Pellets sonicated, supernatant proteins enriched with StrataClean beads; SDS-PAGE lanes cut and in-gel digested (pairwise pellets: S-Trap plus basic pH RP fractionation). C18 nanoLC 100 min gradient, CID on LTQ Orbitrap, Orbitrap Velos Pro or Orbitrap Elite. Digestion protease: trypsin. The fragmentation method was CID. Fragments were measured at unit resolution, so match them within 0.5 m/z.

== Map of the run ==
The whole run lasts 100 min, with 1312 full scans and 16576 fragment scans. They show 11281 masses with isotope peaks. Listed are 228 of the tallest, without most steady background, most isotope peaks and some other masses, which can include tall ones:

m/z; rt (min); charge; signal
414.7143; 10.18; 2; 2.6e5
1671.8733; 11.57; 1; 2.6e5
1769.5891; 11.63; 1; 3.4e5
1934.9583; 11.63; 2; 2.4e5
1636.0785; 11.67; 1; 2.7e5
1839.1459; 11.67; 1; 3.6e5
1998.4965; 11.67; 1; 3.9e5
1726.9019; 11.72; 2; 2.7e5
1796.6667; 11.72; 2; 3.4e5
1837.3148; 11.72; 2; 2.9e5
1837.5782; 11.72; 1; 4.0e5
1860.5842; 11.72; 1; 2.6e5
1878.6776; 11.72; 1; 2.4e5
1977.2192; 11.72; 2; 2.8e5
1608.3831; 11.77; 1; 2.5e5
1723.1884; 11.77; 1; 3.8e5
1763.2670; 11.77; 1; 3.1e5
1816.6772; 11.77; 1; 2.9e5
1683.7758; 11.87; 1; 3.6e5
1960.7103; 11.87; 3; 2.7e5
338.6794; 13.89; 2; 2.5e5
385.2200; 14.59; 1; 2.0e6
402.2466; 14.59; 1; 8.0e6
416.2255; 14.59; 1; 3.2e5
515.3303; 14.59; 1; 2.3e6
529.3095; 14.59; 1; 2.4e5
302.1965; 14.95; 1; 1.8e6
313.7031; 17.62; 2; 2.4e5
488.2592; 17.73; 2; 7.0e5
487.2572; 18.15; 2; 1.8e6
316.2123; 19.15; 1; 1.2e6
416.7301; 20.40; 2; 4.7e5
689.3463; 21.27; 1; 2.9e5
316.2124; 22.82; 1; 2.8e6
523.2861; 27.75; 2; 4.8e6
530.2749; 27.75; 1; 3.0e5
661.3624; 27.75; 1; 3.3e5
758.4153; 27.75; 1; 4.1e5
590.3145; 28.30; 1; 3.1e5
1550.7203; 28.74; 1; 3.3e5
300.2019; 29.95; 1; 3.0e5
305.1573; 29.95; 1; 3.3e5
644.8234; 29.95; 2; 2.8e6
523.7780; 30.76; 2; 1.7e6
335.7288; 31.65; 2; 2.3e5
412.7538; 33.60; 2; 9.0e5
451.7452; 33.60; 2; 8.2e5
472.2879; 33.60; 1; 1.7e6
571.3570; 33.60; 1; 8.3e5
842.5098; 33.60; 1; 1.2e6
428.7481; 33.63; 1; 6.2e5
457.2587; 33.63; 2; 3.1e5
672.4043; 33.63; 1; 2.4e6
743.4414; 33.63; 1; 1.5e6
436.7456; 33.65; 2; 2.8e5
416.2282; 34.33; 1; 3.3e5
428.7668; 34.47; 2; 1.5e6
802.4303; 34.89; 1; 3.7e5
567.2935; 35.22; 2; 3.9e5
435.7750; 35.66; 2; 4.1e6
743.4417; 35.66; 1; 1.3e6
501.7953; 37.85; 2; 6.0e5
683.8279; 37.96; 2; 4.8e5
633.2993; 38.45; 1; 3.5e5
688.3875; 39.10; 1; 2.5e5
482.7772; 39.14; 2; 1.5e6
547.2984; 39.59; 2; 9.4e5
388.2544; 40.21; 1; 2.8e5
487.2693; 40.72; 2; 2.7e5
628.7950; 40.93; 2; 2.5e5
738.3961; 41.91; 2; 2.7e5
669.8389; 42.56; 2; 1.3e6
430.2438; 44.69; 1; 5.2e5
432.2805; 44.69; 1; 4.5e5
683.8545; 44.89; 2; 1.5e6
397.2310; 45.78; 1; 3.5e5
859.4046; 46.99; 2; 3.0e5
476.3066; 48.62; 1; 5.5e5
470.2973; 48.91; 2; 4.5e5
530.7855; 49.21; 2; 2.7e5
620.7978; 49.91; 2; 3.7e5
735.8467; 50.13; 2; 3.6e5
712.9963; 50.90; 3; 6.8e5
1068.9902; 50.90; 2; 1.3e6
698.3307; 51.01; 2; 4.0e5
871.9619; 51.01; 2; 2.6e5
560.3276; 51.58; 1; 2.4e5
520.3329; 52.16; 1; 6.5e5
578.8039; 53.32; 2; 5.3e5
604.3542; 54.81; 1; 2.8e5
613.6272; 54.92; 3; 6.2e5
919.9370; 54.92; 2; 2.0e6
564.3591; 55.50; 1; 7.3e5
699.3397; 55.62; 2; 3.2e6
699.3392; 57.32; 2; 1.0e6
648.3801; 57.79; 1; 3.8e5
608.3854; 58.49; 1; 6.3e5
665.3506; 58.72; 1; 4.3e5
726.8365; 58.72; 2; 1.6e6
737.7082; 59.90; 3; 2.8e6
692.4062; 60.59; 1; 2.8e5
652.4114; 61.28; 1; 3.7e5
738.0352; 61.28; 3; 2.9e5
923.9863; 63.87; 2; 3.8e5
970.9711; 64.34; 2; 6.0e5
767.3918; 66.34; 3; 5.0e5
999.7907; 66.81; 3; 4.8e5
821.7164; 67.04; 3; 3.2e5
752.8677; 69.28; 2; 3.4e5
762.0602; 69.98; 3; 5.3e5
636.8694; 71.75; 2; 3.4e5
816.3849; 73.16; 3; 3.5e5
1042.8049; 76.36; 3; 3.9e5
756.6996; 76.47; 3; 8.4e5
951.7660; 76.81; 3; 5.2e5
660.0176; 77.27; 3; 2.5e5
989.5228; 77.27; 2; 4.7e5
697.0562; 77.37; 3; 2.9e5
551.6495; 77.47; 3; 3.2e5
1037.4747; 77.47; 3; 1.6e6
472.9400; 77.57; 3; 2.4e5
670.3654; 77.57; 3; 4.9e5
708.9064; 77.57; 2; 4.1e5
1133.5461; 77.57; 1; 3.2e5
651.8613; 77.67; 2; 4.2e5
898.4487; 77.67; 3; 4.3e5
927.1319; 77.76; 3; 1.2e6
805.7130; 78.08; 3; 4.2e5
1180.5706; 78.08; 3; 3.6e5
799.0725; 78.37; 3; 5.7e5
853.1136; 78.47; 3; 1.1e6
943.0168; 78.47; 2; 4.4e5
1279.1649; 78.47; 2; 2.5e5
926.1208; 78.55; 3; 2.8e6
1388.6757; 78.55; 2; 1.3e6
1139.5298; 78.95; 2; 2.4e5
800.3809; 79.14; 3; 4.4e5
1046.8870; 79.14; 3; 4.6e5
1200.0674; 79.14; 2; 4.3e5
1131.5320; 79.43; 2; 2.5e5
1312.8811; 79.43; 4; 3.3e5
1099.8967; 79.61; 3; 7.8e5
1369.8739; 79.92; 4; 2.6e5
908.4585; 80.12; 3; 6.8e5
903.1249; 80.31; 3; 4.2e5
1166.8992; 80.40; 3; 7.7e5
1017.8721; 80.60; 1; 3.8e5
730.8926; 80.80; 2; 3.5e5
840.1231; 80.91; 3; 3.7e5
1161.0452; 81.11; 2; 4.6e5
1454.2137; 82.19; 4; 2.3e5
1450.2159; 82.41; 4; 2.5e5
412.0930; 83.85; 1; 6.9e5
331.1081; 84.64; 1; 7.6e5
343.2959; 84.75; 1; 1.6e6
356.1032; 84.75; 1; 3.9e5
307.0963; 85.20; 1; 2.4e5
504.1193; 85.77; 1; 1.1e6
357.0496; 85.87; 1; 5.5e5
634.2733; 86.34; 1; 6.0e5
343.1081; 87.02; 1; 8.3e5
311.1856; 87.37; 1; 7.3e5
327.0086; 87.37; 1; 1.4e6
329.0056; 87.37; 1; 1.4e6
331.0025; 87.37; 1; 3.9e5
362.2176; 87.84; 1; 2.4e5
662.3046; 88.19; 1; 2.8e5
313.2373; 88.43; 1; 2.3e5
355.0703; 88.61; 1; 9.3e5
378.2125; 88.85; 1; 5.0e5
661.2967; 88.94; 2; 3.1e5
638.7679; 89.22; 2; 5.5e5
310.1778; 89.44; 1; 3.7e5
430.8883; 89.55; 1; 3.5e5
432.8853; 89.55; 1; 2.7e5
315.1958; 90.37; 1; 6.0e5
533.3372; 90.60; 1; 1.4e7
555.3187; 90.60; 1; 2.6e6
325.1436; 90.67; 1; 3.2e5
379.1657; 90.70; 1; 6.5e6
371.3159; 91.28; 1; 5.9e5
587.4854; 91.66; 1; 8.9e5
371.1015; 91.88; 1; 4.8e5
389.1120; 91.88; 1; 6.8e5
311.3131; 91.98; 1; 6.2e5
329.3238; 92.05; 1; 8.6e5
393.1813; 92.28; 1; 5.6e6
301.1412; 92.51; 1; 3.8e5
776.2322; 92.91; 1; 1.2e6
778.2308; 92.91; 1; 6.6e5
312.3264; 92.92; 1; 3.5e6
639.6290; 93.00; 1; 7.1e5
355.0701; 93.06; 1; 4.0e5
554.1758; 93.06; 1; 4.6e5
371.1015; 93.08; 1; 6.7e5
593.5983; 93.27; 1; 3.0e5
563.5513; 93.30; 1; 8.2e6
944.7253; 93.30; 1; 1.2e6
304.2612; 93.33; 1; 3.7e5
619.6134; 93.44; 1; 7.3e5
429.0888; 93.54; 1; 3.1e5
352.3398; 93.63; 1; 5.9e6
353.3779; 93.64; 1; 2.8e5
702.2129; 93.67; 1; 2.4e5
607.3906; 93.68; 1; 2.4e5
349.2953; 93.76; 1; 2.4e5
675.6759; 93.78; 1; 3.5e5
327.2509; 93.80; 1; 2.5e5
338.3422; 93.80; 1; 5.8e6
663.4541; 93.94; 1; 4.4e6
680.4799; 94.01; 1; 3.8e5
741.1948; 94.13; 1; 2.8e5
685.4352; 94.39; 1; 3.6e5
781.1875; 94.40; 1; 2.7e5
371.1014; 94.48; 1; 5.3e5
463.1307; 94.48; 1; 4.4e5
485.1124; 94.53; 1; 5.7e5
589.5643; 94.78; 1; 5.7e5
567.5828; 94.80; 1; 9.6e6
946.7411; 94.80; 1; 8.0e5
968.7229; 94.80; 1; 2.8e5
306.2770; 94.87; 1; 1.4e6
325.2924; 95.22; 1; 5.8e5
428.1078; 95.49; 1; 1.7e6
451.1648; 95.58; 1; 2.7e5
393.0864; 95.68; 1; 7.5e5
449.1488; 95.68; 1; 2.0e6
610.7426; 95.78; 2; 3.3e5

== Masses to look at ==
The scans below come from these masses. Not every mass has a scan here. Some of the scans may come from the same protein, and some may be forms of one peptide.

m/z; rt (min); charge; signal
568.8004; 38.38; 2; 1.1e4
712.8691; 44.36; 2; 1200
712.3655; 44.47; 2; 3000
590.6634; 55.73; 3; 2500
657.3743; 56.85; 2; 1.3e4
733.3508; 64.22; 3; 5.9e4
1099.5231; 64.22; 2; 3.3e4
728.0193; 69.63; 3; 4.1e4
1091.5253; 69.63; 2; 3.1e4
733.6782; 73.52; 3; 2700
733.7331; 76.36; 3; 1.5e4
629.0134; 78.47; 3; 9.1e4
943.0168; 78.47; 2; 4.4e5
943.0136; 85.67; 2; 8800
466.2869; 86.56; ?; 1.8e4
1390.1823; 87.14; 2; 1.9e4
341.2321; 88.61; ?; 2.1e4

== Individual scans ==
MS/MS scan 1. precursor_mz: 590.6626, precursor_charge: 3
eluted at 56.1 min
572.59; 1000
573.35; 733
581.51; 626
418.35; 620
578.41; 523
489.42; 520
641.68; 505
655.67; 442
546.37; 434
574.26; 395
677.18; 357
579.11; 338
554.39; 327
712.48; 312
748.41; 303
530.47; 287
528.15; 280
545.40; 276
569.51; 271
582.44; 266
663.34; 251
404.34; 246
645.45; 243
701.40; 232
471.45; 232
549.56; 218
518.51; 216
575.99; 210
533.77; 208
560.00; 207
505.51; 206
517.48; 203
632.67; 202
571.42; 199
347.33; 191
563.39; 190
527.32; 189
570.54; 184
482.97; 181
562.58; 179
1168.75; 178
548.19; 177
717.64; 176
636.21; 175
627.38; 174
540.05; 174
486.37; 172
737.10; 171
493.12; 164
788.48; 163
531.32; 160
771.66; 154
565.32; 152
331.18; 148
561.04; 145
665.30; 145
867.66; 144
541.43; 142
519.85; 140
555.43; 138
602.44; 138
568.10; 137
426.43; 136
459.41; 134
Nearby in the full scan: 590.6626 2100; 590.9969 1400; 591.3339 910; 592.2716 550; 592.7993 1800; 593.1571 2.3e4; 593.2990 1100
Labelled peaks:
  418.35 y4+
  489.42 y5+
  641.68 b12++
  655.67 b6+
  677.18 b13++
  712.48 b14++
  471.45 y5-H2O+
  518.51 b10-H2O++
  347.33 y3+
  527.32 b10++
  1168.75 b11+
  717.64 y7+
  788.48 y8+
  867.66 b8+
  602.44 y6+
Peptide matches: {"VNDKVVVLDADLAAATR": "99%"}
From: Transketolase (SAMN02745229_00876, A0A1M5V571, Butyrivibrio fibrisolvens)

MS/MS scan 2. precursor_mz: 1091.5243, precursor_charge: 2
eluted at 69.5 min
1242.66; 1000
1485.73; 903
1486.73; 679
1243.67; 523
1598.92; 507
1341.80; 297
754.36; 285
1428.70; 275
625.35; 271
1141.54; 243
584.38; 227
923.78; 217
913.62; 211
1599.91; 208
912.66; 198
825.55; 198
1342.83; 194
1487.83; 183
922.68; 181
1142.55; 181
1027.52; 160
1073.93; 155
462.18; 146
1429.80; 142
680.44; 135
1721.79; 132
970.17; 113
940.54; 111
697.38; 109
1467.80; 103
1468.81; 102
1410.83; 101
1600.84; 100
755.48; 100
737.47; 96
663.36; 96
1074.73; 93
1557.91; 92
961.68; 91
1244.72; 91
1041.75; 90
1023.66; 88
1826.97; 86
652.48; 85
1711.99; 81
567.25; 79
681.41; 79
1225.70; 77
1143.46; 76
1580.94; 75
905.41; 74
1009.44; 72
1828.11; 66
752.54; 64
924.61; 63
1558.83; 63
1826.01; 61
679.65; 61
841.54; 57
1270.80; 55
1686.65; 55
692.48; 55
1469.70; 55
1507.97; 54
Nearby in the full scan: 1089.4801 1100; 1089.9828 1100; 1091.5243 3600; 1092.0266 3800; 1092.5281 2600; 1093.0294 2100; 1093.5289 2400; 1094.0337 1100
Labelled peaks:
  1242.66 y11+
  1485.73 y14+
  1486.73 y14+ 13C
  1243.67 y11+ 13C
  1598.92 y15+
  1341.80 y12+
  754.36 y6+ or b7+
  1428.70 y13+ or b14+
  625.35 y5+
  1141.54 y10+
  584.38 b5+
  913.62 y17++
  1599.91 y15+ 13C
  912.66 y8+ or a9+
  825.55 y7+
  1342.83 y12+ 13C
  922.68 b9-H2O+
  1142.55 y10+ 13C
  1027.52 y9+
  462.18 y4+
  680.44 b6-NH3+
  970.17 y18++
  940.54 b9+
  697.38 b6+
  1467.80 y14-H2O+
  1468.81 y14-H2O+ 13C
  1410.83 b14-H2O+ or y13-H2O+
  737.47 b7-NH3+
  1557.91 b15+
  1041.75 b10+
  1023.66 b10-H2O+
  1711.99 y16+
  567.25 b5-NH3+
  681.41 b6-NH3+ 13C
  1225.70 y11-NH3+
  1580.94 y15-H2O+
  1009.44 y9-H2O+
  1558.83 b15+ 13C
  1826.01 y17+
  841.54 b8+
  1270.80 b12+
Peptide matches: {"NEINILGSVTNDSAEYGMVR": "99%"}
From: Uncharacterized conserved protein, contains tandem ACT domains (SAMN02745229_01992, A0A1M5Z6Z0, Butyrivibrio fibrisolvens)

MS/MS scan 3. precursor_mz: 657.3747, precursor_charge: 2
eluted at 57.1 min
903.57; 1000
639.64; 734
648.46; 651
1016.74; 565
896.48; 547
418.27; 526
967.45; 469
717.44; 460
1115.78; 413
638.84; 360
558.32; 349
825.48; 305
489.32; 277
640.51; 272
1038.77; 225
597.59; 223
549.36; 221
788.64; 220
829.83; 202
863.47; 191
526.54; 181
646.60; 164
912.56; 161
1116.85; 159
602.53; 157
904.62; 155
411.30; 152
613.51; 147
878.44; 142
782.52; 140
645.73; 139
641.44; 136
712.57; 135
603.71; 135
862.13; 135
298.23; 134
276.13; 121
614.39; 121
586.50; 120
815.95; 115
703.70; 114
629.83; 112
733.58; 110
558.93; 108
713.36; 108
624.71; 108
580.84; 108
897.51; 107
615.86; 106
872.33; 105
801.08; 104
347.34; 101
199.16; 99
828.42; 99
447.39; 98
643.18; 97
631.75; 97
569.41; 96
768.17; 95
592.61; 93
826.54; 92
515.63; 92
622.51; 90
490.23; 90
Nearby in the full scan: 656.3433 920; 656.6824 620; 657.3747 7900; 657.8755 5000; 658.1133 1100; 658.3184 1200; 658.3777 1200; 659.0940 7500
Compared with scan 1, the neutral mass is about 456.23 Da lighter. Shared peaks include scan 1's y3+, y4+, y5+, y6+, y7+ and y8+. Shifted by that mass: scan 1's b6+ to 199.16 (b2+ here), b8+ to 411.30 (b4+ here), b11+ to 712.57 (b7+ here).
Labelled peaks:
  903.57 y9+
  648.46 precursor-H2O++
  1016.74 y10+
  896.48 b9+
  418.27 y4+
  967.45 b10+
  717.44 y7+
  1115.78 y11+
  558.32 y11++
  825.48 b8+
  489.32 y5+
  1038.77 b11+
  597.59 b6+
  788.64 y8+
  526.54 b5+
  1116.85 y11+ 13C
  602.53 y6+
  904.62 y9+ 13C
  411.30 b4+
  712.57 b7+
  298.23 b3+
  276.13 y2+
  897.51 b9+ 13C
  347.34 y3+
  199.16 b2+
  826.54 b8+ 13C
  490.23 y5+ 13C
Peptide matches: {"VVVLDADLAAATR": "99%"}
From: Transketolase (SAMN02745229_00876, A0A1M5V571, Butyrivibrio fibrisolvens)

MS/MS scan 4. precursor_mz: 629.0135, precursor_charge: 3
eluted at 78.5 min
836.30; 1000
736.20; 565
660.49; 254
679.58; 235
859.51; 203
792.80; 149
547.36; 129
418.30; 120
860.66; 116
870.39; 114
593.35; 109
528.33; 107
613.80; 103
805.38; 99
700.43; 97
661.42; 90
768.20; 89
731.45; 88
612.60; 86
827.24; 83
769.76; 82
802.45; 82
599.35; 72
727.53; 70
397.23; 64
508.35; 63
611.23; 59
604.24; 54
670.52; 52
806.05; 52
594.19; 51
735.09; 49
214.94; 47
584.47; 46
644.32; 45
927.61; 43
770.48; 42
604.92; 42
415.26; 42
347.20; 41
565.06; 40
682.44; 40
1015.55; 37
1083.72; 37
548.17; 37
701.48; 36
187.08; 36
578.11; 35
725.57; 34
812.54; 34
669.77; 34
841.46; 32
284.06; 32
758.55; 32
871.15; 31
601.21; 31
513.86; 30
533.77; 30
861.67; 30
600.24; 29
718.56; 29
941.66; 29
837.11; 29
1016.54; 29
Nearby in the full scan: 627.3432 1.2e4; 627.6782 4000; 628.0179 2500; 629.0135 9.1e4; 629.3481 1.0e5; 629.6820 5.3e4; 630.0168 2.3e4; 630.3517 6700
Labelled peaks:
  836.30 y18++
  736.20 y16++
  660.49 y6+
  679.58 y15++
  859.51 y9+
  792.80 y17++
  547.36 y5+
  418.30 y4+
  860.66 y9+ 13C
  870.39 b9+ or b19++
  593.35 y13++
  528.33 b5+
  613.80 b14++
  805.38 b18++
  700.43 b7+
  661.42 y6+ 13C
  731.45 y7+
  827.24 y18-H2O++
  802.45 y8+
  599.35 b6+
  397.23 b4-H2O+
  508.35 y11++
  927.61 b10+
  415.26 b4+
  347.20 y3+
  565.06 y12++
  682.44 b7-H2O+
  1015.55 y11+
  1083.72 b12+
  548.17 y5+ 13C
  701.48 b7+ 13C
  187.08 a2+
  841.46 y9-H2O+
  513.86 b11++
  600.24 b6+ 13C
  1016.54 y11+ 13C
Peptide matches: {"DVSIIATGIGVGAALEAAEK": "99%"}
From: Transketolase (SAMN02745229_00876, A0A1M5V571, Butyrivibrio fibrisolvens)

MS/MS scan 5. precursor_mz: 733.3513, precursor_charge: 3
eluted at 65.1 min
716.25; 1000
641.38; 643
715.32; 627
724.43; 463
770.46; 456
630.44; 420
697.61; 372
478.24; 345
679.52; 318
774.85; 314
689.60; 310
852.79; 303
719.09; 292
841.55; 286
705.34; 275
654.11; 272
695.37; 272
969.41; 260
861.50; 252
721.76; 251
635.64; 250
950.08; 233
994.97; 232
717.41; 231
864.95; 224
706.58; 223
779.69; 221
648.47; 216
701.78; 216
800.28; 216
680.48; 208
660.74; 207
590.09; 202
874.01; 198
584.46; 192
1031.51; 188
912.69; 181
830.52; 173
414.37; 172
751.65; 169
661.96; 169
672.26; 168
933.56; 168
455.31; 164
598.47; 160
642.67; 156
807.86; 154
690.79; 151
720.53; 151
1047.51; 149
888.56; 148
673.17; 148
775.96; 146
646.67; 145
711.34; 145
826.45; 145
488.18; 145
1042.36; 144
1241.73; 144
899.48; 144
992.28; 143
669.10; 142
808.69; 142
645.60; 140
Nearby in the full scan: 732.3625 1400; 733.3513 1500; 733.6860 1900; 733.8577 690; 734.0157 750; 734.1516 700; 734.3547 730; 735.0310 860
Against scan 2, this peptide measures about 16.00 Da heavier. The peaks in common include scan 2's b5+ and b6+. Shifted by that mass: that scan's y4+ to 478.24, y5+ to 641.38.
Labelled peaks:
  641.38 y5+
  715.32 b14++
  770.46 y6+
  697.61 b6+
  478.24 y4+
  679.52 y12++ or b13++
  841.55 b8+ or y7+
  779.69 b15++
  584.46 b5+
  751.65 y14++
Peptide matches: {"NEINILGSVTNDSAEYGM(ox)VR": "90%"}
From: Uncharacterized conserved protein, contains tandem ACT domains (SAMN02745229_01992, A0A1M5Z6Z0, Butyrivibrio fibrisolvens)

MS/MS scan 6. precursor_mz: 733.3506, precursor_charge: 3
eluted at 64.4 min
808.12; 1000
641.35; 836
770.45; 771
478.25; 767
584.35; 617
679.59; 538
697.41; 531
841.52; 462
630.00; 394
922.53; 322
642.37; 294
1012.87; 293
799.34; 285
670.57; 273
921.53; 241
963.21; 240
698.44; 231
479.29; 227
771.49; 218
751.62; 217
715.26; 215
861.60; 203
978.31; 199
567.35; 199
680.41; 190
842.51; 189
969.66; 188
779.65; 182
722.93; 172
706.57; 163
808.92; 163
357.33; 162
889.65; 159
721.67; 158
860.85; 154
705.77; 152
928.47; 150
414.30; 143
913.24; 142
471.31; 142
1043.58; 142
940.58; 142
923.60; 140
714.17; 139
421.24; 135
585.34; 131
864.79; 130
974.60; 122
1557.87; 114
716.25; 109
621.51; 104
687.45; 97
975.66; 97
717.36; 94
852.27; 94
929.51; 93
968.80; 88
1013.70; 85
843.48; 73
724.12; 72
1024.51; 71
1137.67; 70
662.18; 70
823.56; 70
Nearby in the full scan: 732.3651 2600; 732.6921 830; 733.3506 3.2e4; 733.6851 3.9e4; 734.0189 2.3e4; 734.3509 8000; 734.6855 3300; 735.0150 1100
The same precursor as scan 5. Shared peaks include scan 5's b5+, b6+, b15++, y4+, y5+, y6+ and y14++.
Labelled peaks:
  808.12 y15++
  641.35 y5+
  770.45 y6+
  478.25 y4+
  584.35 b5+
  679.59 y12++ or b13++
  697.41 b6+
  841.52 b8+ or y7+
  630.00 y11++
  922.53 b9-H2O+
  642.37 y5+ 13C
  670.57 b13-H2O++ or y12-H2O++
  921.53 y17++
  963.21 b18++
  698.44 b6+ 13C
  479.29 y4+ 13C
  771.49 y6+ 13C
  751.62 y14++
  978.31 y18++
  567.35 b5-NH3+
  779.65 b15++
  722.93 y13++
  357.33 b3+
  889.65 b17++
  860.85 b16++
  928.47 y8+
  471.31 b4+
  1043.58 y9+
  940.58 b9+
  923.60 b9-H2O+ 13C
  421.24 y3+
  585.34 b5+ 13C
  864.79 y16++
  1557.87 b15+
  929.51 y8+ 13C
  1024.51 b10-NH3+
  1137.67 b11-H2O+
Peptide matches: {"NEINILGSVTNDSAEYGM(ox)VR": "99%"}
From: Uncharacterized conserved protein, contains tandem ACT domains (SAMN02745229_01992, A0A1M5Z6Z0, Butyrivibrio fibrisolvens)

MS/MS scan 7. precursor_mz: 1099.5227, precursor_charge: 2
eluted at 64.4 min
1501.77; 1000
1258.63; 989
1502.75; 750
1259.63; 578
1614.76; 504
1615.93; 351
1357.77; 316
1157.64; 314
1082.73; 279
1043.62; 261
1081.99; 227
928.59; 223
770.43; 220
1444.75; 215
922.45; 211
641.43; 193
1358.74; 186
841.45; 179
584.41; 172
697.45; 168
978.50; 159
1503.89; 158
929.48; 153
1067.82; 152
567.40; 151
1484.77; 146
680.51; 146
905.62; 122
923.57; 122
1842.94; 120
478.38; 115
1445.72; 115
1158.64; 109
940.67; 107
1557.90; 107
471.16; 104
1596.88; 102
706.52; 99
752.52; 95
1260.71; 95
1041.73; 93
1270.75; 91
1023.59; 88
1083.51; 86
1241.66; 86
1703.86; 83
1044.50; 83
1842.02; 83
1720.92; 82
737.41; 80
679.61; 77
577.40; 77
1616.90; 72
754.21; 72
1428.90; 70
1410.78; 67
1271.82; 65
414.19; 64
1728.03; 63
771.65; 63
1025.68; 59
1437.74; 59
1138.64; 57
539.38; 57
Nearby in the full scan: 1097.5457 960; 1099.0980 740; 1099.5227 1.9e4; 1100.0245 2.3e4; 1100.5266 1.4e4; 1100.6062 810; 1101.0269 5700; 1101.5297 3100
The same neutral mass as scan 6, at another charge and at about the same time. Recurring here: scan 6's b6+, b9+, b15+, y4+, y5+, y6+, y8+ and y9+.
Labelled peaks:
  1501.77 y14+
  1258.63 y11+
  1502.75 y14+ 13C
  1259.63 y11+ 13C
  1614.76 y15+
  1615.93 y15+ 13C
  1357.77 y12+ or b13+
  1157.64 y10+
  1043.62 y9+
  928.59 y8+
  770.43 y6+
  1444.75 y13+
  922.45 b9-H2O+
  641.43 y5+
  841.45 y7+ or b8+
  584.41 b5+
  697.45 b6+
  929.48 y8+ 13C
  567.40 b5-NH3+
  1484.77 y14-NH3+
  680.51 b6-NH3+
  478.38 y4+
  1445.72 y13+ 13C
  1158.64 y10+ 13C
  940.67 b9+
  1557.90 b15+
  1596.88 y15-H2O+
  752.52 y6-H2O+
  1041.73 b10+
  1270.75 b12+
  1023.59 b10-H2O+
  1241.66 y11-NH3+
  1703.86 b16-NH3+
  1044.50 y9+ 13C
  1842.02 y17+
  1720.92 b16+
  737.41 b7-NH3+
  1428.90 b14+
  1410.78 b14-H2O+
  1271.82 b12+ 13C
  1728.03 y16+
  1025.68 y9-H2O+
  1138.64 b11-NH3+
Peptide matches: {"NEINILGSVTNDSAEYGM(ox)VR": "99%"}
From: Uncharacterized conserved protein, contains tandem ACT domains (SAMN02745229_01992, A0A1M5Z6Z0, Butyrivibrio fibrisolvens)

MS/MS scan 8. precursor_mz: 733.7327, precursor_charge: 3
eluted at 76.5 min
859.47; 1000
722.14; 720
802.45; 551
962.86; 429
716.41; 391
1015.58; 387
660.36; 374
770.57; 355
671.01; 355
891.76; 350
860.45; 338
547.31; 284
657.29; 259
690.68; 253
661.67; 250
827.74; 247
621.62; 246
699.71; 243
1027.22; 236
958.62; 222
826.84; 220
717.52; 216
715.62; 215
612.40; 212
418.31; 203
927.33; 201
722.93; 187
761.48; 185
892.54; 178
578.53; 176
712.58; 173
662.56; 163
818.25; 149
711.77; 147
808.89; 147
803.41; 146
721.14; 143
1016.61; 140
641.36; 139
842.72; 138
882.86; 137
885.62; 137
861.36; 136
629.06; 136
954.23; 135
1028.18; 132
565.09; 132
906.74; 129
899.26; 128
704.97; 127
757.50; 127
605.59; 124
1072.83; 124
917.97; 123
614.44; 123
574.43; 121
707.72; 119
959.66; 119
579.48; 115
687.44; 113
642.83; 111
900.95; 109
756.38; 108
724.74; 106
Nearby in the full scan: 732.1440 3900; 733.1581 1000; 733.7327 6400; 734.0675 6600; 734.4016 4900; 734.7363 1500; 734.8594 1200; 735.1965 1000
Compared with scan 4, this peptide measures about 314.16 Da heavier. Shared peaks include scan 4's y4+, y5+, y6+, y8+, y9+, y11+ and y12++. Moved by the same mass, divided by the ion's charge: scan 4's b11++ to 671.01 (b14++ here), b14++ to 770.57 (b17++ here), b18++ to 962.86 (b21++ here).
Labelled peaks:
  859.47 y9+
  802.45 y8+
  962.86 b21++
  1015.58 y11+
  660.36 y6+
  770.57 b17++
  671.01 b14++
  891.76 b19++
  860.45 y9+ 13C
  547.31 y5+
  621.62 b13++
  699.71 b15++
  958.62 y10+
  418.31 y4+
  927.33 b20++
  803.41 y8+ 13C
  1016.61 y11+ 13C
  565.09 y12++
  959.66 y10+ 13C
Peptide matches: {"EGKDVSIIATGIGVGAALEAAEK": "99%"}
From: Transketolase (SAMN02745229_00876, A0A1M5V571, Butyrivibrio fibrisolvens)

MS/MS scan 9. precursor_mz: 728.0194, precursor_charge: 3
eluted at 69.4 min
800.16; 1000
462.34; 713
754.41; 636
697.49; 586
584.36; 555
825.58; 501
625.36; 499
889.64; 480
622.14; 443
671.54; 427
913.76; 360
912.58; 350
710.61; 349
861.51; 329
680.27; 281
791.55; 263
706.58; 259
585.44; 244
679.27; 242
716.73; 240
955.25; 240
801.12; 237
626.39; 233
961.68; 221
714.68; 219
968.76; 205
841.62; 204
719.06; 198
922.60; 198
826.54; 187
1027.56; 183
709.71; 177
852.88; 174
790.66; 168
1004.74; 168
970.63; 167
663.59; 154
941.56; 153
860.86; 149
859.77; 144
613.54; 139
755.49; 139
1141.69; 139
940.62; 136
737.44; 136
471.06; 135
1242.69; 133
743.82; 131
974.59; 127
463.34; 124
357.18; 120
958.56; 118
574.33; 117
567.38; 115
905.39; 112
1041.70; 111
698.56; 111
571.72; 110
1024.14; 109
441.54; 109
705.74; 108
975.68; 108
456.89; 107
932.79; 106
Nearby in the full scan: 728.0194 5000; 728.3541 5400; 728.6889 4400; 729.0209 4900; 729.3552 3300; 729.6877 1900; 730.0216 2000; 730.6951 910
Same neutral mass as scan 2, in a different charge state and at about the same time. Shared peaks include scan 2's b10+, y4+, y5+, y7+, y9+, y10+, y11+ and y17++.
Labelled peaks:
  800.16 y15++
  462.34 y4+
  754.41 y6+
  697.49 b6+
  584.36 b5+
  825.58 y7+
  625.36 y5+
  889.64 b17++
  622.14 y11++
  671.54 y12++
  913.76 y17++
  912.58 y8+
  585.44 b5+ 13C
  955.25 b18++
  626.39 y5+ 13C
  841.62 b8+
  922.60 b9-H2O+
  826.54 y7+ 13C
  1027.56 y9+
  1004.74 b19++
  755.49 y6+ 13C
  1141.69 y10+
  940.62 b9+
  737.44 b7-NH3+ or y6-NH3+
  1242.69 y11+
  463.34 y4+ 13C
  357.18 b3+
  567.38 b5-NH3+
  1041.70 b10+
  698.56 b6+ 13C
  456.89 y8++
Peptide matches: {"NEINILGSVTNDSAEYGMVR": "99%"}
From: Uncharacterized conserved protein, contains tandem ACT domains (SAMN02745229_01992, A0A1M5Z6Z0, Butyrivibrio fibrisolvens)

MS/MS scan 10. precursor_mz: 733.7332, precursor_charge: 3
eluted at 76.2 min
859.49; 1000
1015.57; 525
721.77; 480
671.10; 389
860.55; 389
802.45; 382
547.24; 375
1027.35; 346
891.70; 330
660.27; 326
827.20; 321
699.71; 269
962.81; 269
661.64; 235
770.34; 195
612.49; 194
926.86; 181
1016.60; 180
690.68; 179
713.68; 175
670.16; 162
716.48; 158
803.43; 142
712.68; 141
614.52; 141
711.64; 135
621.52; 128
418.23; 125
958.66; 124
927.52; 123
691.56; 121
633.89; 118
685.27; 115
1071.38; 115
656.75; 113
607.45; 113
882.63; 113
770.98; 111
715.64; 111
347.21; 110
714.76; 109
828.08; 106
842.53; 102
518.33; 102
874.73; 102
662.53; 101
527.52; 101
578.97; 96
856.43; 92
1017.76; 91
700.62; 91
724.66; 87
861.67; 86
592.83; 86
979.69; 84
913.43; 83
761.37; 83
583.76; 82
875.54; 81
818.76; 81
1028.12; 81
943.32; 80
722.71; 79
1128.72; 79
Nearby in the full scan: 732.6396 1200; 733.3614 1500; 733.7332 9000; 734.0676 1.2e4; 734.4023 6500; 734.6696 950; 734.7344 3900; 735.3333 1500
The same precursor as scan 8 and at about the same time. Recurring here: that scan's b21++, y4+, y5+, y6+, y8+, y9+, y10+ and y11+.
Labelled peaks:
  859.49 y9+
  1015.57 y11+
  671.10 b14++
  860.55 y9+ 13C
  802.45 y8+
  547.24 y5+
  1027.35 b22++
  891.70 b19++
  660.27 y6+
  827.20 b18++
  962.81 b21++
  612.49 b13-H2O++
  1016.60 y11+ 13C
  803.43 y8+ 13C
  621.52 b13++
  418.23 y4+
  958.66 y10+
  882.63 b19-H2O++
  347.21 y3+
  842.53 b8+
  592.83 b12++
  913.43 b9+
  943.32 y20++
  1128.72 y12+
Peptide matches: {"EGKDVSIIATGIGVGAALEAAEK": "99%"}
From: Transketolase (SAMN02745229_00876, A0A1M5V571, Butyrivibrio fibrisolvens)

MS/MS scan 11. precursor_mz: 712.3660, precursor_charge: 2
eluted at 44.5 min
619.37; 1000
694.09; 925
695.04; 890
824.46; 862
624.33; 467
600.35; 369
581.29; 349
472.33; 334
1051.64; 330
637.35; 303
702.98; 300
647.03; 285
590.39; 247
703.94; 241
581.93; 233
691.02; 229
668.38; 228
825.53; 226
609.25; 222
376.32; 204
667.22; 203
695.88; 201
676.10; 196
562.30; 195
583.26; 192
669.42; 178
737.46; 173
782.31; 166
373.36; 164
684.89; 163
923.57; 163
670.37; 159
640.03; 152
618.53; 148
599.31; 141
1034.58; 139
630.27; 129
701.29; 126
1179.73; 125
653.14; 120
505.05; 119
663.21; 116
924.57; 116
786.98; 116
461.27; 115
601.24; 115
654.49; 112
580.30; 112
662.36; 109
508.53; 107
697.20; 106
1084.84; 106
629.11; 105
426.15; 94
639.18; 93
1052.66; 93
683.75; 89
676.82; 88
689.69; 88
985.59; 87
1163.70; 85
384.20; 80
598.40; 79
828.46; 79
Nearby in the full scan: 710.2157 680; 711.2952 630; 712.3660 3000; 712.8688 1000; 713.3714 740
Labelled peaks:
  824.46 y7+
  624.33 y5+
  600.35 b5+
  1051.64 y9+
  647.03 y11++
  590.39 y10++
  825.53 y7+ 13C
  583.26 b5-NH3+
  737.46 y6+
  373.36 b3+
  923.57 y8+
  1034.58 b9+
  1179.73 y10+
  924.57 y8+ 13C
  461.27 y4+
  601.24 b5+ 13C
  1052.66 y9+ 13C
  1163.70 b10+
Peptide matches: {"MLQQVSIYAENK": "99%"}
From: Uncharacterized conserved protein, contains tandem ACT domains (SAMN02745229_01992, A0A1M5Z6Z0, Butyrivibrio fibrisolvens)

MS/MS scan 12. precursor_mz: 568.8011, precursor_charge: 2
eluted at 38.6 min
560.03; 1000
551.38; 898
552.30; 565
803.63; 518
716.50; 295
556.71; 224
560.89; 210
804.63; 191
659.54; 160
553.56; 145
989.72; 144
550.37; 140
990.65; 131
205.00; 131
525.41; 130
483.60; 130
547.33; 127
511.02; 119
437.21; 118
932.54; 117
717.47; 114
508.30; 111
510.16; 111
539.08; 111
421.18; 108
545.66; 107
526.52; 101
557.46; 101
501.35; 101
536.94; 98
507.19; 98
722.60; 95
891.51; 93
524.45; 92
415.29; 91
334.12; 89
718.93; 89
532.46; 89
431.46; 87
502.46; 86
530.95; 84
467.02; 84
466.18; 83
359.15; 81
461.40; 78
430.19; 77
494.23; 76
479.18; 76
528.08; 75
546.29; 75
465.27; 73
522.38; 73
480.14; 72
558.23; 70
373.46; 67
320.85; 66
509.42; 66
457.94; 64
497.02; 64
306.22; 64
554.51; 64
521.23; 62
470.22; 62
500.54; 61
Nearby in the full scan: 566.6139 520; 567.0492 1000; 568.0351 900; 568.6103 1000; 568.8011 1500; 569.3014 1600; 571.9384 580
Labelled peaks:
  560.03 precursor-H2O++
  803.63 y9+
  716.50 y8+
  804.63 y9+ 13C
  659.54 y7+
  989.72 y11+
  205.00 b2+
  547.33 b6-H2O+
  932.54 y10+
  717.47 y8+ 13C
  421.18 b4+
  501.35 y5+
  891.51 b10+
  334.12 b3+
  467.02 y10++
  359.15 y3+ or y8++
  457.94 y10-H2O++
  306.22 a3+
Peptide matches: {"FGESGSAAALVK": "99%"}
From: Transketolase (SAMN02745229_00876, A0A1M5V571, Butyrivibrio fibrisolvens)

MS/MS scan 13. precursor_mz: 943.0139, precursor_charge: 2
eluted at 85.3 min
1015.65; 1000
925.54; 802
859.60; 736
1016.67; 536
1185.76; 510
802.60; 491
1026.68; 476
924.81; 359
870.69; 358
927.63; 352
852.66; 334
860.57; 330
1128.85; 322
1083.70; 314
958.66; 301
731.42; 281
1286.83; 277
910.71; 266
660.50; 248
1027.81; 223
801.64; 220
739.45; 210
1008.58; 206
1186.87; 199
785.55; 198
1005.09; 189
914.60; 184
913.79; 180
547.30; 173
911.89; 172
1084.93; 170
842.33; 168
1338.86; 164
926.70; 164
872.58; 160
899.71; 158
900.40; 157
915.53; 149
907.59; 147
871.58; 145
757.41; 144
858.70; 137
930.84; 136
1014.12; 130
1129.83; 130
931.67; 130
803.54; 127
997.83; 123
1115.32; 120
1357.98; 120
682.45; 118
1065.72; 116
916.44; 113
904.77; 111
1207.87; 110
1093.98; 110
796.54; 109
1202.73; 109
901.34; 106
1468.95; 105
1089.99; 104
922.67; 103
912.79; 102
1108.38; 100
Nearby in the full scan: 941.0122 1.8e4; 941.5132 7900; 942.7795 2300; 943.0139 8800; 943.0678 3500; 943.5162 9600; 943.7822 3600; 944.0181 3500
Same neutral mass as scan 4, at another charge, but 7 min later. Shared peaks include that scan's b10+, b12+, y5+, y6+, y7+, y8+, y9+ and y11+.
Labelled peaks:
  1015.65 y11+
  859.60 y9+
  1016.67 y11+ 13C
  1185.76 y13+
  802.60 y8+
  1026.68 b11+
  870.69 b9+
  927.63 b10+
  852.66 b9-H2O+
  860.57 y9+ 13C
  1128.85 y12+
  1083.70 b12+
  958.66 y10+
  731.42 y7+
  1286.83 y14+
  660.50 y6+
  1027.81 b11+ 13C
  739.45 b8-H2O+
  1186.87 y13+ 13C
  785.55 y8-NH3+
  547.30 y5+
  1338.86 b15+
  871.58 b9+ 13C
  757.41 b8+
  1129.83 y12+ 13C
  803.54 y8+ 13C
  1357.98 y15+
  682.45 b7-H2O+
  1065.72 b12-H2O+
  1207.87 b14-H2O+
Peptide matches: {"DVSIIATGIGVGAALEAAEK": "99%"}
From: Transketolase (SAMN02745229_00876, A0A1M5V571, Butyrivibrio fibrisolvens)

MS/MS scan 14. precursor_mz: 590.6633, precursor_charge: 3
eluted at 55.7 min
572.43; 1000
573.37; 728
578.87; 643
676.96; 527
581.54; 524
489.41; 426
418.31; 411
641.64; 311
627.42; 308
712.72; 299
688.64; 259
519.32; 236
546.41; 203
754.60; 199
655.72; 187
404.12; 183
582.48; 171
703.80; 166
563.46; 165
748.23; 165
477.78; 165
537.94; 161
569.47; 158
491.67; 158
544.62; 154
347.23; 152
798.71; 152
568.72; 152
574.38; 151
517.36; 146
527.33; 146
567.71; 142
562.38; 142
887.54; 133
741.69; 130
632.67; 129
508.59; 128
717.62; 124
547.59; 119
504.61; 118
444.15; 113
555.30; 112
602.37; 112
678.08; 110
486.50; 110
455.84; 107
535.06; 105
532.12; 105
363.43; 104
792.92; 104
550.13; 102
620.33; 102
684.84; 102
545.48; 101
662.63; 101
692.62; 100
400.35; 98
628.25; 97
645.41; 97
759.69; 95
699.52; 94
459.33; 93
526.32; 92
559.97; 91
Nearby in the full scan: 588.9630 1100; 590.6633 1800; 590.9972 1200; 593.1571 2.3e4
Same precursor as scan 1 and at about the same time. The peaks in common include that scan's b12++, b13++, y3+, y4+, y5+, y6+ and y7+.
Labelled peaks:
  676.96 b13++
  489.41 y5+
  418.31 y4+
  641.64 b12++
  712.72 b14++ or y14-H2O++
  754.60 b7+
  748.23 b15++
  347.23 y3+
  798.71 b16++
  717.62 y7+
  602.37 y6+
Peptide matches: {"VNDKVVVLDADLAAATR": "99%"}
From: Transketolase (SAMN02745229_00876, A0A1M5V571, Butyrivibrio fibrisolvens)

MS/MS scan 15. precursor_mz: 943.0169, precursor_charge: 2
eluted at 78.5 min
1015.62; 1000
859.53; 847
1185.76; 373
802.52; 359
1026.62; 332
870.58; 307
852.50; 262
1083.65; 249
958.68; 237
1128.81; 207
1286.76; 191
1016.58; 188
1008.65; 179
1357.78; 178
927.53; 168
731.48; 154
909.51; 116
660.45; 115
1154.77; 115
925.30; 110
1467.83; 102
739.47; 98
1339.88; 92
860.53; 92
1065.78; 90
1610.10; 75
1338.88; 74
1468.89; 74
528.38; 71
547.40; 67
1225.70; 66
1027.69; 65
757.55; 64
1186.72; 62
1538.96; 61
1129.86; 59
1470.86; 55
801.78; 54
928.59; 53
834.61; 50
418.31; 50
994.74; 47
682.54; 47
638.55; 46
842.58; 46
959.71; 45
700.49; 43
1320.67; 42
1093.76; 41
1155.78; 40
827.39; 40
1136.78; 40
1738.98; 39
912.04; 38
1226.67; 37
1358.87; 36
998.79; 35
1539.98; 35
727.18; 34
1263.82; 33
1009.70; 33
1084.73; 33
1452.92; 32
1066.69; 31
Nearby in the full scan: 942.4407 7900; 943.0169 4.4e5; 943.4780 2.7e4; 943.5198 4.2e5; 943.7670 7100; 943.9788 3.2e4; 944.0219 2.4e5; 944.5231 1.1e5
The same neutral mass as scan 4, at another charge and at about the same time. The peaks in common include that scan's b12+, y4+, y5+, y6+, y7+, y8+, y9+ and y11+.
Labelled peaks:
  1015.62 y11+
  859.53 y9+
  1185.76 y13+
  802.52 y8+
  1026.62 b11+
  870.58 b9+
  852.50 b9-H2O+
  1083.65 b12+
  958.68 y10+
  1128.81 y12+
  1286.76 y14+
  1016.58 y11+ 13C
  1008.65 b11-H2O+
  1357.78 y15+
  927.53 b10+
  731.48 y7+
  909.51 b10-H2O+
  660.45 y6+
  1154.77 b13+
  1467.83 b16+
  739.47 b8-H2O+
  1339.88 y15-H2O+
  860.53 y9+ 13C
  1065.78 b12-H2O+
  1610.10 b18+
  1338.88 b15+
  1468.89 b16+ 13C
  528.38 b5+
  547.40 y5+
  1225.70 b14+
  1027.69 b11+ 13C
  757.55 b8+
  1186.72 y13+ 13C
  1538.96 b17+
  1129.86 y12+ 13C
  1470.86 y16+
  928.59 b10+ 13C
  418.31 y4+
  682.54 b7-H2O+
  959.71 y10+ 13C
  700.49 b7+
  1155.78 b13+ 13C
  1136.78 b13-H2O+
  1738.98 b19+
  1226.67 b14+ 13C
  1358.87 y15+ 13C
  1539.98 b17+ 13C
  1009.70 b11-H2O+ 13C
  1084.73 b12+ 13C
  1452.92 y16-H2O+
Peptide matches: {"DVSIIATGIGVGAALEAAEK": "99%"}
From: Transketolase (SAMN02745229_00876, A0A1M5V571, Butyrivibrio fibrisolvens)

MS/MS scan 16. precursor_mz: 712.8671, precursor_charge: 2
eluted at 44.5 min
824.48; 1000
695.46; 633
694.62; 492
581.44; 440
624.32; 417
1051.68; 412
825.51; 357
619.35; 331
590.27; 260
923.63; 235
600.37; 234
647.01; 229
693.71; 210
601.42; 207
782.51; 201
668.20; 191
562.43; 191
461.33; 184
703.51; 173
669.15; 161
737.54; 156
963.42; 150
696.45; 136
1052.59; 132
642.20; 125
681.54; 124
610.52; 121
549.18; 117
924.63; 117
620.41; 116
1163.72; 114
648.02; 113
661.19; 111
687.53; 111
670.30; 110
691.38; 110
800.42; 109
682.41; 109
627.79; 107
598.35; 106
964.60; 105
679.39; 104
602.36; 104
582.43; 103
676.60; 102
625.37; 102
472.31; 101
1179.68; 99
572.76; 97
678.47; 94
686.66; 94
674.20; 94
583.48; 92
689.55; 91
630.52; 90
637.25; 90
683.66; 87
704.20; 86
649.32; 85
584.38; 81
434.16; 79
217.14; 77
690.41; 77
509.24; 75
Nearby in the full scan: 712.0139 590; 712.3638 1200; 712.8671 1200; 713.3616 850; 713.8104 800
Labelled peaks:
  824.48 y7+
  581.44 y10-H2O++
  624.32 y5+
  1051.68 y9+
  825.51 y7+ 13C
  923.63 y8+
  600.37 b5+
  647.01 y11++
  782.51 b7-H2O+
  461.33 y4+
  703.51 precursor-H2O++
  737.54 y6+
  963.42 b8+
  1052.59 y9+ 13C
  924.63 y8+ 13C
  1163.72 b10+
  687.53 b6+
  800.42 b7+
  964.60 b8+ 13C
  625.37 y5+ 13C
  1179.68 y10+
  217.14 a2+
Peptide matches: {"MLQQVSIYAENK isolated at M+1": "99%"}
From: Uncharacterized conserved protein, contains tandem ACT domains (SAMN02745229_01992, A0A1M5Z6Z0, Butyrivibrio fibrisolvens)

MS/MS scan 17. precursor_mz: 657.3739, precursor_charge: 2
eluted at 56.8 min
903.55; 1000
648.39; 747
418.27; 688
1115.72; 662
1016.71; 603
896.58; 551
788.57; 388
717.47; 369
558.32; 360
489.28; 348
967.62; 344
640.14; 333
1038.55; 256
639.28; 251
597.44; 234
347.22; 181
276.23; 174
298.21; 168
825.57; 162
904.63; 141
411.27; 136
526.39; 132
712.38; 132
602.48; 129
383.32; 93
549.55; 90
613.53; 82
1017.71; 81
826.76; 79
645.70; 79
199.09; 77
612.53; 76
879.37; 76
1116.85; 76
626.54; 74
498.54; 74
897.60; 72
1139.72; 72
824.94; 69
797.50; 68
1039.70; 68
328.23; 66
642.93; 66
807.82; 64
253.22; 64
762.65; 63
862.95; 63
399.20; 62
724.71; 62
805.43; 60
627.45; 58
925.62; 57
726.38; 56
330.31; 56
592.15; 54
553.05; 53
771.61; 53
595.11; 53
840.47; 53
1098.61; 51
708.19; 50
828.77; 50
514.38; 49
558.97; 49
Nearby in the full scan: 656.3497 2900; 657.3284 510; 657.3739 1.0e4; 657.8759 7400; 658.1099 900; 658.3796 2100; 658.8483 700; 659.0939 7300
Same precursor as scan 3 and at about the same time. The peaks in common include that scan's y5+, y6+, y7+, y8+, y9+, y10+, y11+ and y11++.
Labelled peaks:
  903.55 y9+
  648.39 precursor-H2O++
  418.27 y4+
  1115.72 y11+
  1016.71 y10+
  896.58 b9+
  788.57 y8+
  717.47 y7+
  558.32 y11++
  489.28 y5+
  967.62 b10+
  1038.55 b11+
  597.44 b6+
  347.22 y3+
  276.23 y2+
  298.21 b3+
  825.57 b8+
  904.63 y9+ 13C
  411.27 b4+
  526.39 b5+
  712.38 b7+
  602.48 y6+
  383.32 a4+
  549.55 y11-H2O++
  1017.71 y10+ 13C
  826.76 b8+ 13C
  199.09 b2+
  1116.85 y11+ 13C
  498.54 a5+
  897.60 b9+ 13C
  1139.72 b12+
  797.50 a8+
  1039.70 b11+ 13C
  330.31 y3-NH3+
  1098.61 y11-NH3+
Peptide matches: {"VVVLDADLAAATR": "99%"}
From: Transketolase (SAMN02745229_00876, A0A1M5V571, Butyrivibrio fibrisolvens)

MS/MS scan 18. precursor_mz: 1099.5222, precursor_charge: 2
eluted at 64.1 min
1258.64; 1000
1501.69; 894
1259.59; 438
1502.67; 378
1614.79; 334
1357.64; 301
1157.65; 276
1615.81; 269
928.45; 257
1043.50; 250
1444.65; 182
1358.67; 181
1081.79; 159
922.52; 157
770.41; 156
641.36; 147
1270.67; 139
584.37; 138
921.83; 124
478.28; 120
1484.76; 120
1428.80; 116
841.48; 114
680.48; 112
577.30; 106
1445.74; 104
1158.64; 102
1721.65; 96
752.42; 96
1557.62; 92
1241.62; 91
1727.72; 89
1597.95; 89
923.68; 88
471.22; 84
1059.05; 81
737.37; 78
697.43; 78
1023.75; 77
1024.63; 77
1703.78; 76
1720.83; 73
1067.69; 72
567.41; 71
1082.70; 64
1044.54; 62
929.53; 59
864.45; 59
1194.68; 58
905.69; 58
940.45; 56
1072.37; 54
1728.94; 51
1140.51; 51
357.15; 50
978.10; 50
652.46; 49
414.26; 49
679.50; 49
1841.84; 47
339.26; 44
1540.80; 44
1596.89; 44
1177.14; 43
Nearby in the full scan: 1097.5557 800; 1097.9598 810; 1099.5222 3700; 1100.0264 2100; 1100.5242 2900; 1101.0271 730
Same neutral mass as scan 6, at another charge and at about the same time. Recurring here: scan 6's y4+, y5+, y6+, y8+, y9+, y16++, y17++ and y18++.
Labelled peaks:
  1258.64 y11+
  1501.69 y14+
  1259.59 y11+ 13C
  1502.67 y14+ 13C
  1614.79 y15+
  1357.64 y12+
  1157.65 y10+
  1615.81 y15+ 13C
  928.45 y8+
  1043.50 y9+
  1444.65 y13+
  1358.67 y12+ 13C
  922.52 b9-H2O+
  770.41 y6+
  641.36 y5+
  1270.67 b12+
  584.37 b5+
  921.83 y17++
  478.28 y4+
  1484.76 y14-NH3+
  1428.80 b14+
  841.48 y7+ or b8+
  680.48 b6-NH3+
  1445.74 y13+ 13C
  1158.64 y10+ 13C
  1721.65 b16+ 13C
  752.42 y6-H2O+
  1241.62 y11-NH3+
  1727.72 y16+
  923.68 b9-H2O+ 13C
  471.22 b4+
  737.37 b7-NH3+
  697.43 b6+
  1703.78 b16-NH3+
  1720.83 b16+
  567.41 b5-NH3+
  1044.54 y9+ 13C
  929.53 y8+ 13C
  864.45 y16++
  940.45 b9+
  1140.51 y10-NH3+
  357.15 b3+
  978.10 y18++
  1841.84 y17+
  339.26 b3-H2O+
  1540.80 b15-NH3+
  1596.89 y15-H2O+
Peptide matches: {"NEINILGSVTNDSAEYGM(ox)VR": "99%"}
From: Uncharacterized conserved protein, contains tandem ACT domains (SAMN02745229_01992, A0A1M5Z6Z0, Butyrivibrio fibrisolvens)

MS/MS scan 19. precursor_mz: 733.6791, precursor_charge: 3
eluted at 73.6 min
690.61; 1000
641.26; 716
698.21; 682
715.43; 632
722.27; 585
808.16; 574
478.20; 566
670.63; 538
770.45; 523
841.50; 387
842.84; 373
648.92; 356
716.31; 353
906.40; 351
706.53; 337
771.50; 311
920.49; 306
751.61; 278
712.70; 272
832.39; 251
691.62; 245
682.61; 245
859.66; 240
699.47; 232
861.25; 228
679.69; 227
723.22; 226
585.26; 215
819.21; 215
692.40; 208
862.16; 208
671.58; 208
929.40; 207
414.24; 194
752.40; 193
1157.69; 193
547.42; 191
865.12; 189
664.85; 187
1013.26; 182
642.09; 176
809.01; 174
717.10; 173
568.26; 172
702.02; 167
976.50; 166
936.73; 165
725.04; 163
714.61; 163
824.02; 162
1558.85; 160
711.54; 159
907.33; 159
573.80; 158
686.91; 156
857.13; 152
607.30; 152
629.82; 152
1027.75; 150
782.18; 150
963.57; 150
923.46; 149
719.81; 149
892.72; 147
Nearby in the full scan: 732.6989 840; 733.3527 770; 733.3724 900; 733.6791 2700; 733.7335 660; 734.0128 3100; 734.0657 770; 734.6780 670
Relative to scan 5, this peptide measures about 0.98 Da heavier. Recurring here: scan 5's b14++, y4+, y5+, y6+ and y14++.
Labelled peaks:
  641.26 y5+
  698.21 b6+
  715.43 b14++
  808.16 y15++
  478.20 y4+
  770.45 y6+
  841.50 y7+
  706.53 b14-H2O++
  771.50 y6+ 13C
  751.61 y14++
  679.69 y12++ or b13++
  585.26 b5+
  1157.69 y10+
  1013.26 b19++
  642.09 y5+ 13C
  568.26 b5-NH3+
  1558.85 b15+
  629.82 y11++
  963.57 b18++
  923.46 b9-H2O+
Peptide matches: {"N(deam)EINILGSVTNDSAEYGM(ox)VR": "75%", "NEIN(deam)ILGSVTNDSAEYGM(ox)VR": "20%"}
The site of the modification is ambiguous.
From: Uncharacterized conserved protein, contains tandem ACT domains (SAMN02745229_01992, A0A1M5Z6Z0, Butyrivibrio fibrisolvens)

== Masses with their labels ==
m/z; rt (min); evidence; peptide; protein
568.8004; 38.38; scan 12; FGESGSAAALVK; Transketolase (A0A1M5V571)
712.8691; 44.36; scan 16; MLQQVSIYAENK isolated at M+1; Uncharacterized conserved protein, contains tandem ACT domains (A0A1M5Z6Z0)
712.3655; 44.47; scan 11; MLQQVSIYAENK; Uncharacterized conserved protein, contains tandem ACT domains (A0A1M5Z6Z0)
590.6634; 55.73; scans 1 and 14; VNDKVVVLDADLAAATR; Transketolase (A0A1M5V571)
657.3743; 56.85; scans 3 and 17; VVVLDADLAAATR; Transketolase (A0A1M5V571)
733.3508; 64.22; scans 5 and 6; NEINILGSVTNDSAEYGM(ox)VR; Uncharacterized conserved protein, contains tandem ACT domains (A0A1M5Z6Z0)
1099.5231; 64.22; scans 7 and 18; NEINILGSVTNDSAEYGM(ox)VR; Uncharacterized conserved protein, contains tandem ACT domains (A0A1M5Z6Z0)
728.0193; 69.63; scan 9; NEINILGSVTNDSAEYGMVR; Uncharacterized conserved protein, contains tandem ACT domains (A0A1M5Z6Z0)
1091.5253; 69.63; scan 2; NEINILGSVTNDSAEYGMVR; Uncharacterized conserved protein, contains tandem ACT domains (A0A1M5Z6Z0)
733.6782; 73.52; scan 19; N(deam)EINILGSVTNDSAEYGM(ox)VR (site uncertain); Uncharacterized conserved protein, contains tandem ACT domains (A0A1M5Z6Z0)
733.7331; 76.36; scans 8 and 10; EGKDVSIIATGIGVGAALEAAEK; Transketolase (A0A1M5V571)
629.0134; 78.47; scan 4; DVSIIATGIGVGAALEAAEK; Transketolase (A0A1M5V571)
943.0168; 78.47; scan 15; DVSIIATGIGVGAALEAAEK; Transketolase (A0A1M5V571)
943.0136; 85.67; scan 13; DVSIIATGIGVGAALEAAEK; Transketolase (A0A1M5V571)
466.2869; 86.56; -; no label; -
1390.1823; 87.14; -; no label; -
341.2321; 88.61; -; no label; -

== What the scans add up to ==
- Scans 1, 3, 4, 8, 10, 12, 13, 14, 15 and 17: 5 peptides of Transketolase (SAMN02745229_00876, A0A1M5V571, Butyrivibrio fibrisolvens). These scans cover residues 23-39, 191-213 and 284-295 of its 313 residues.
- Scans 2, 5, 6, 7, 9, 11, 16, 18 and 19: 2 peptides of Uncharacterized conserved protein, contains tandem ACT domains (SAMN02745229_01992, A0A1M5Z6Z0, Butyrivibrio fibrisolvens). These scans cover residues 1-12 and 26-45 of its 134 residues.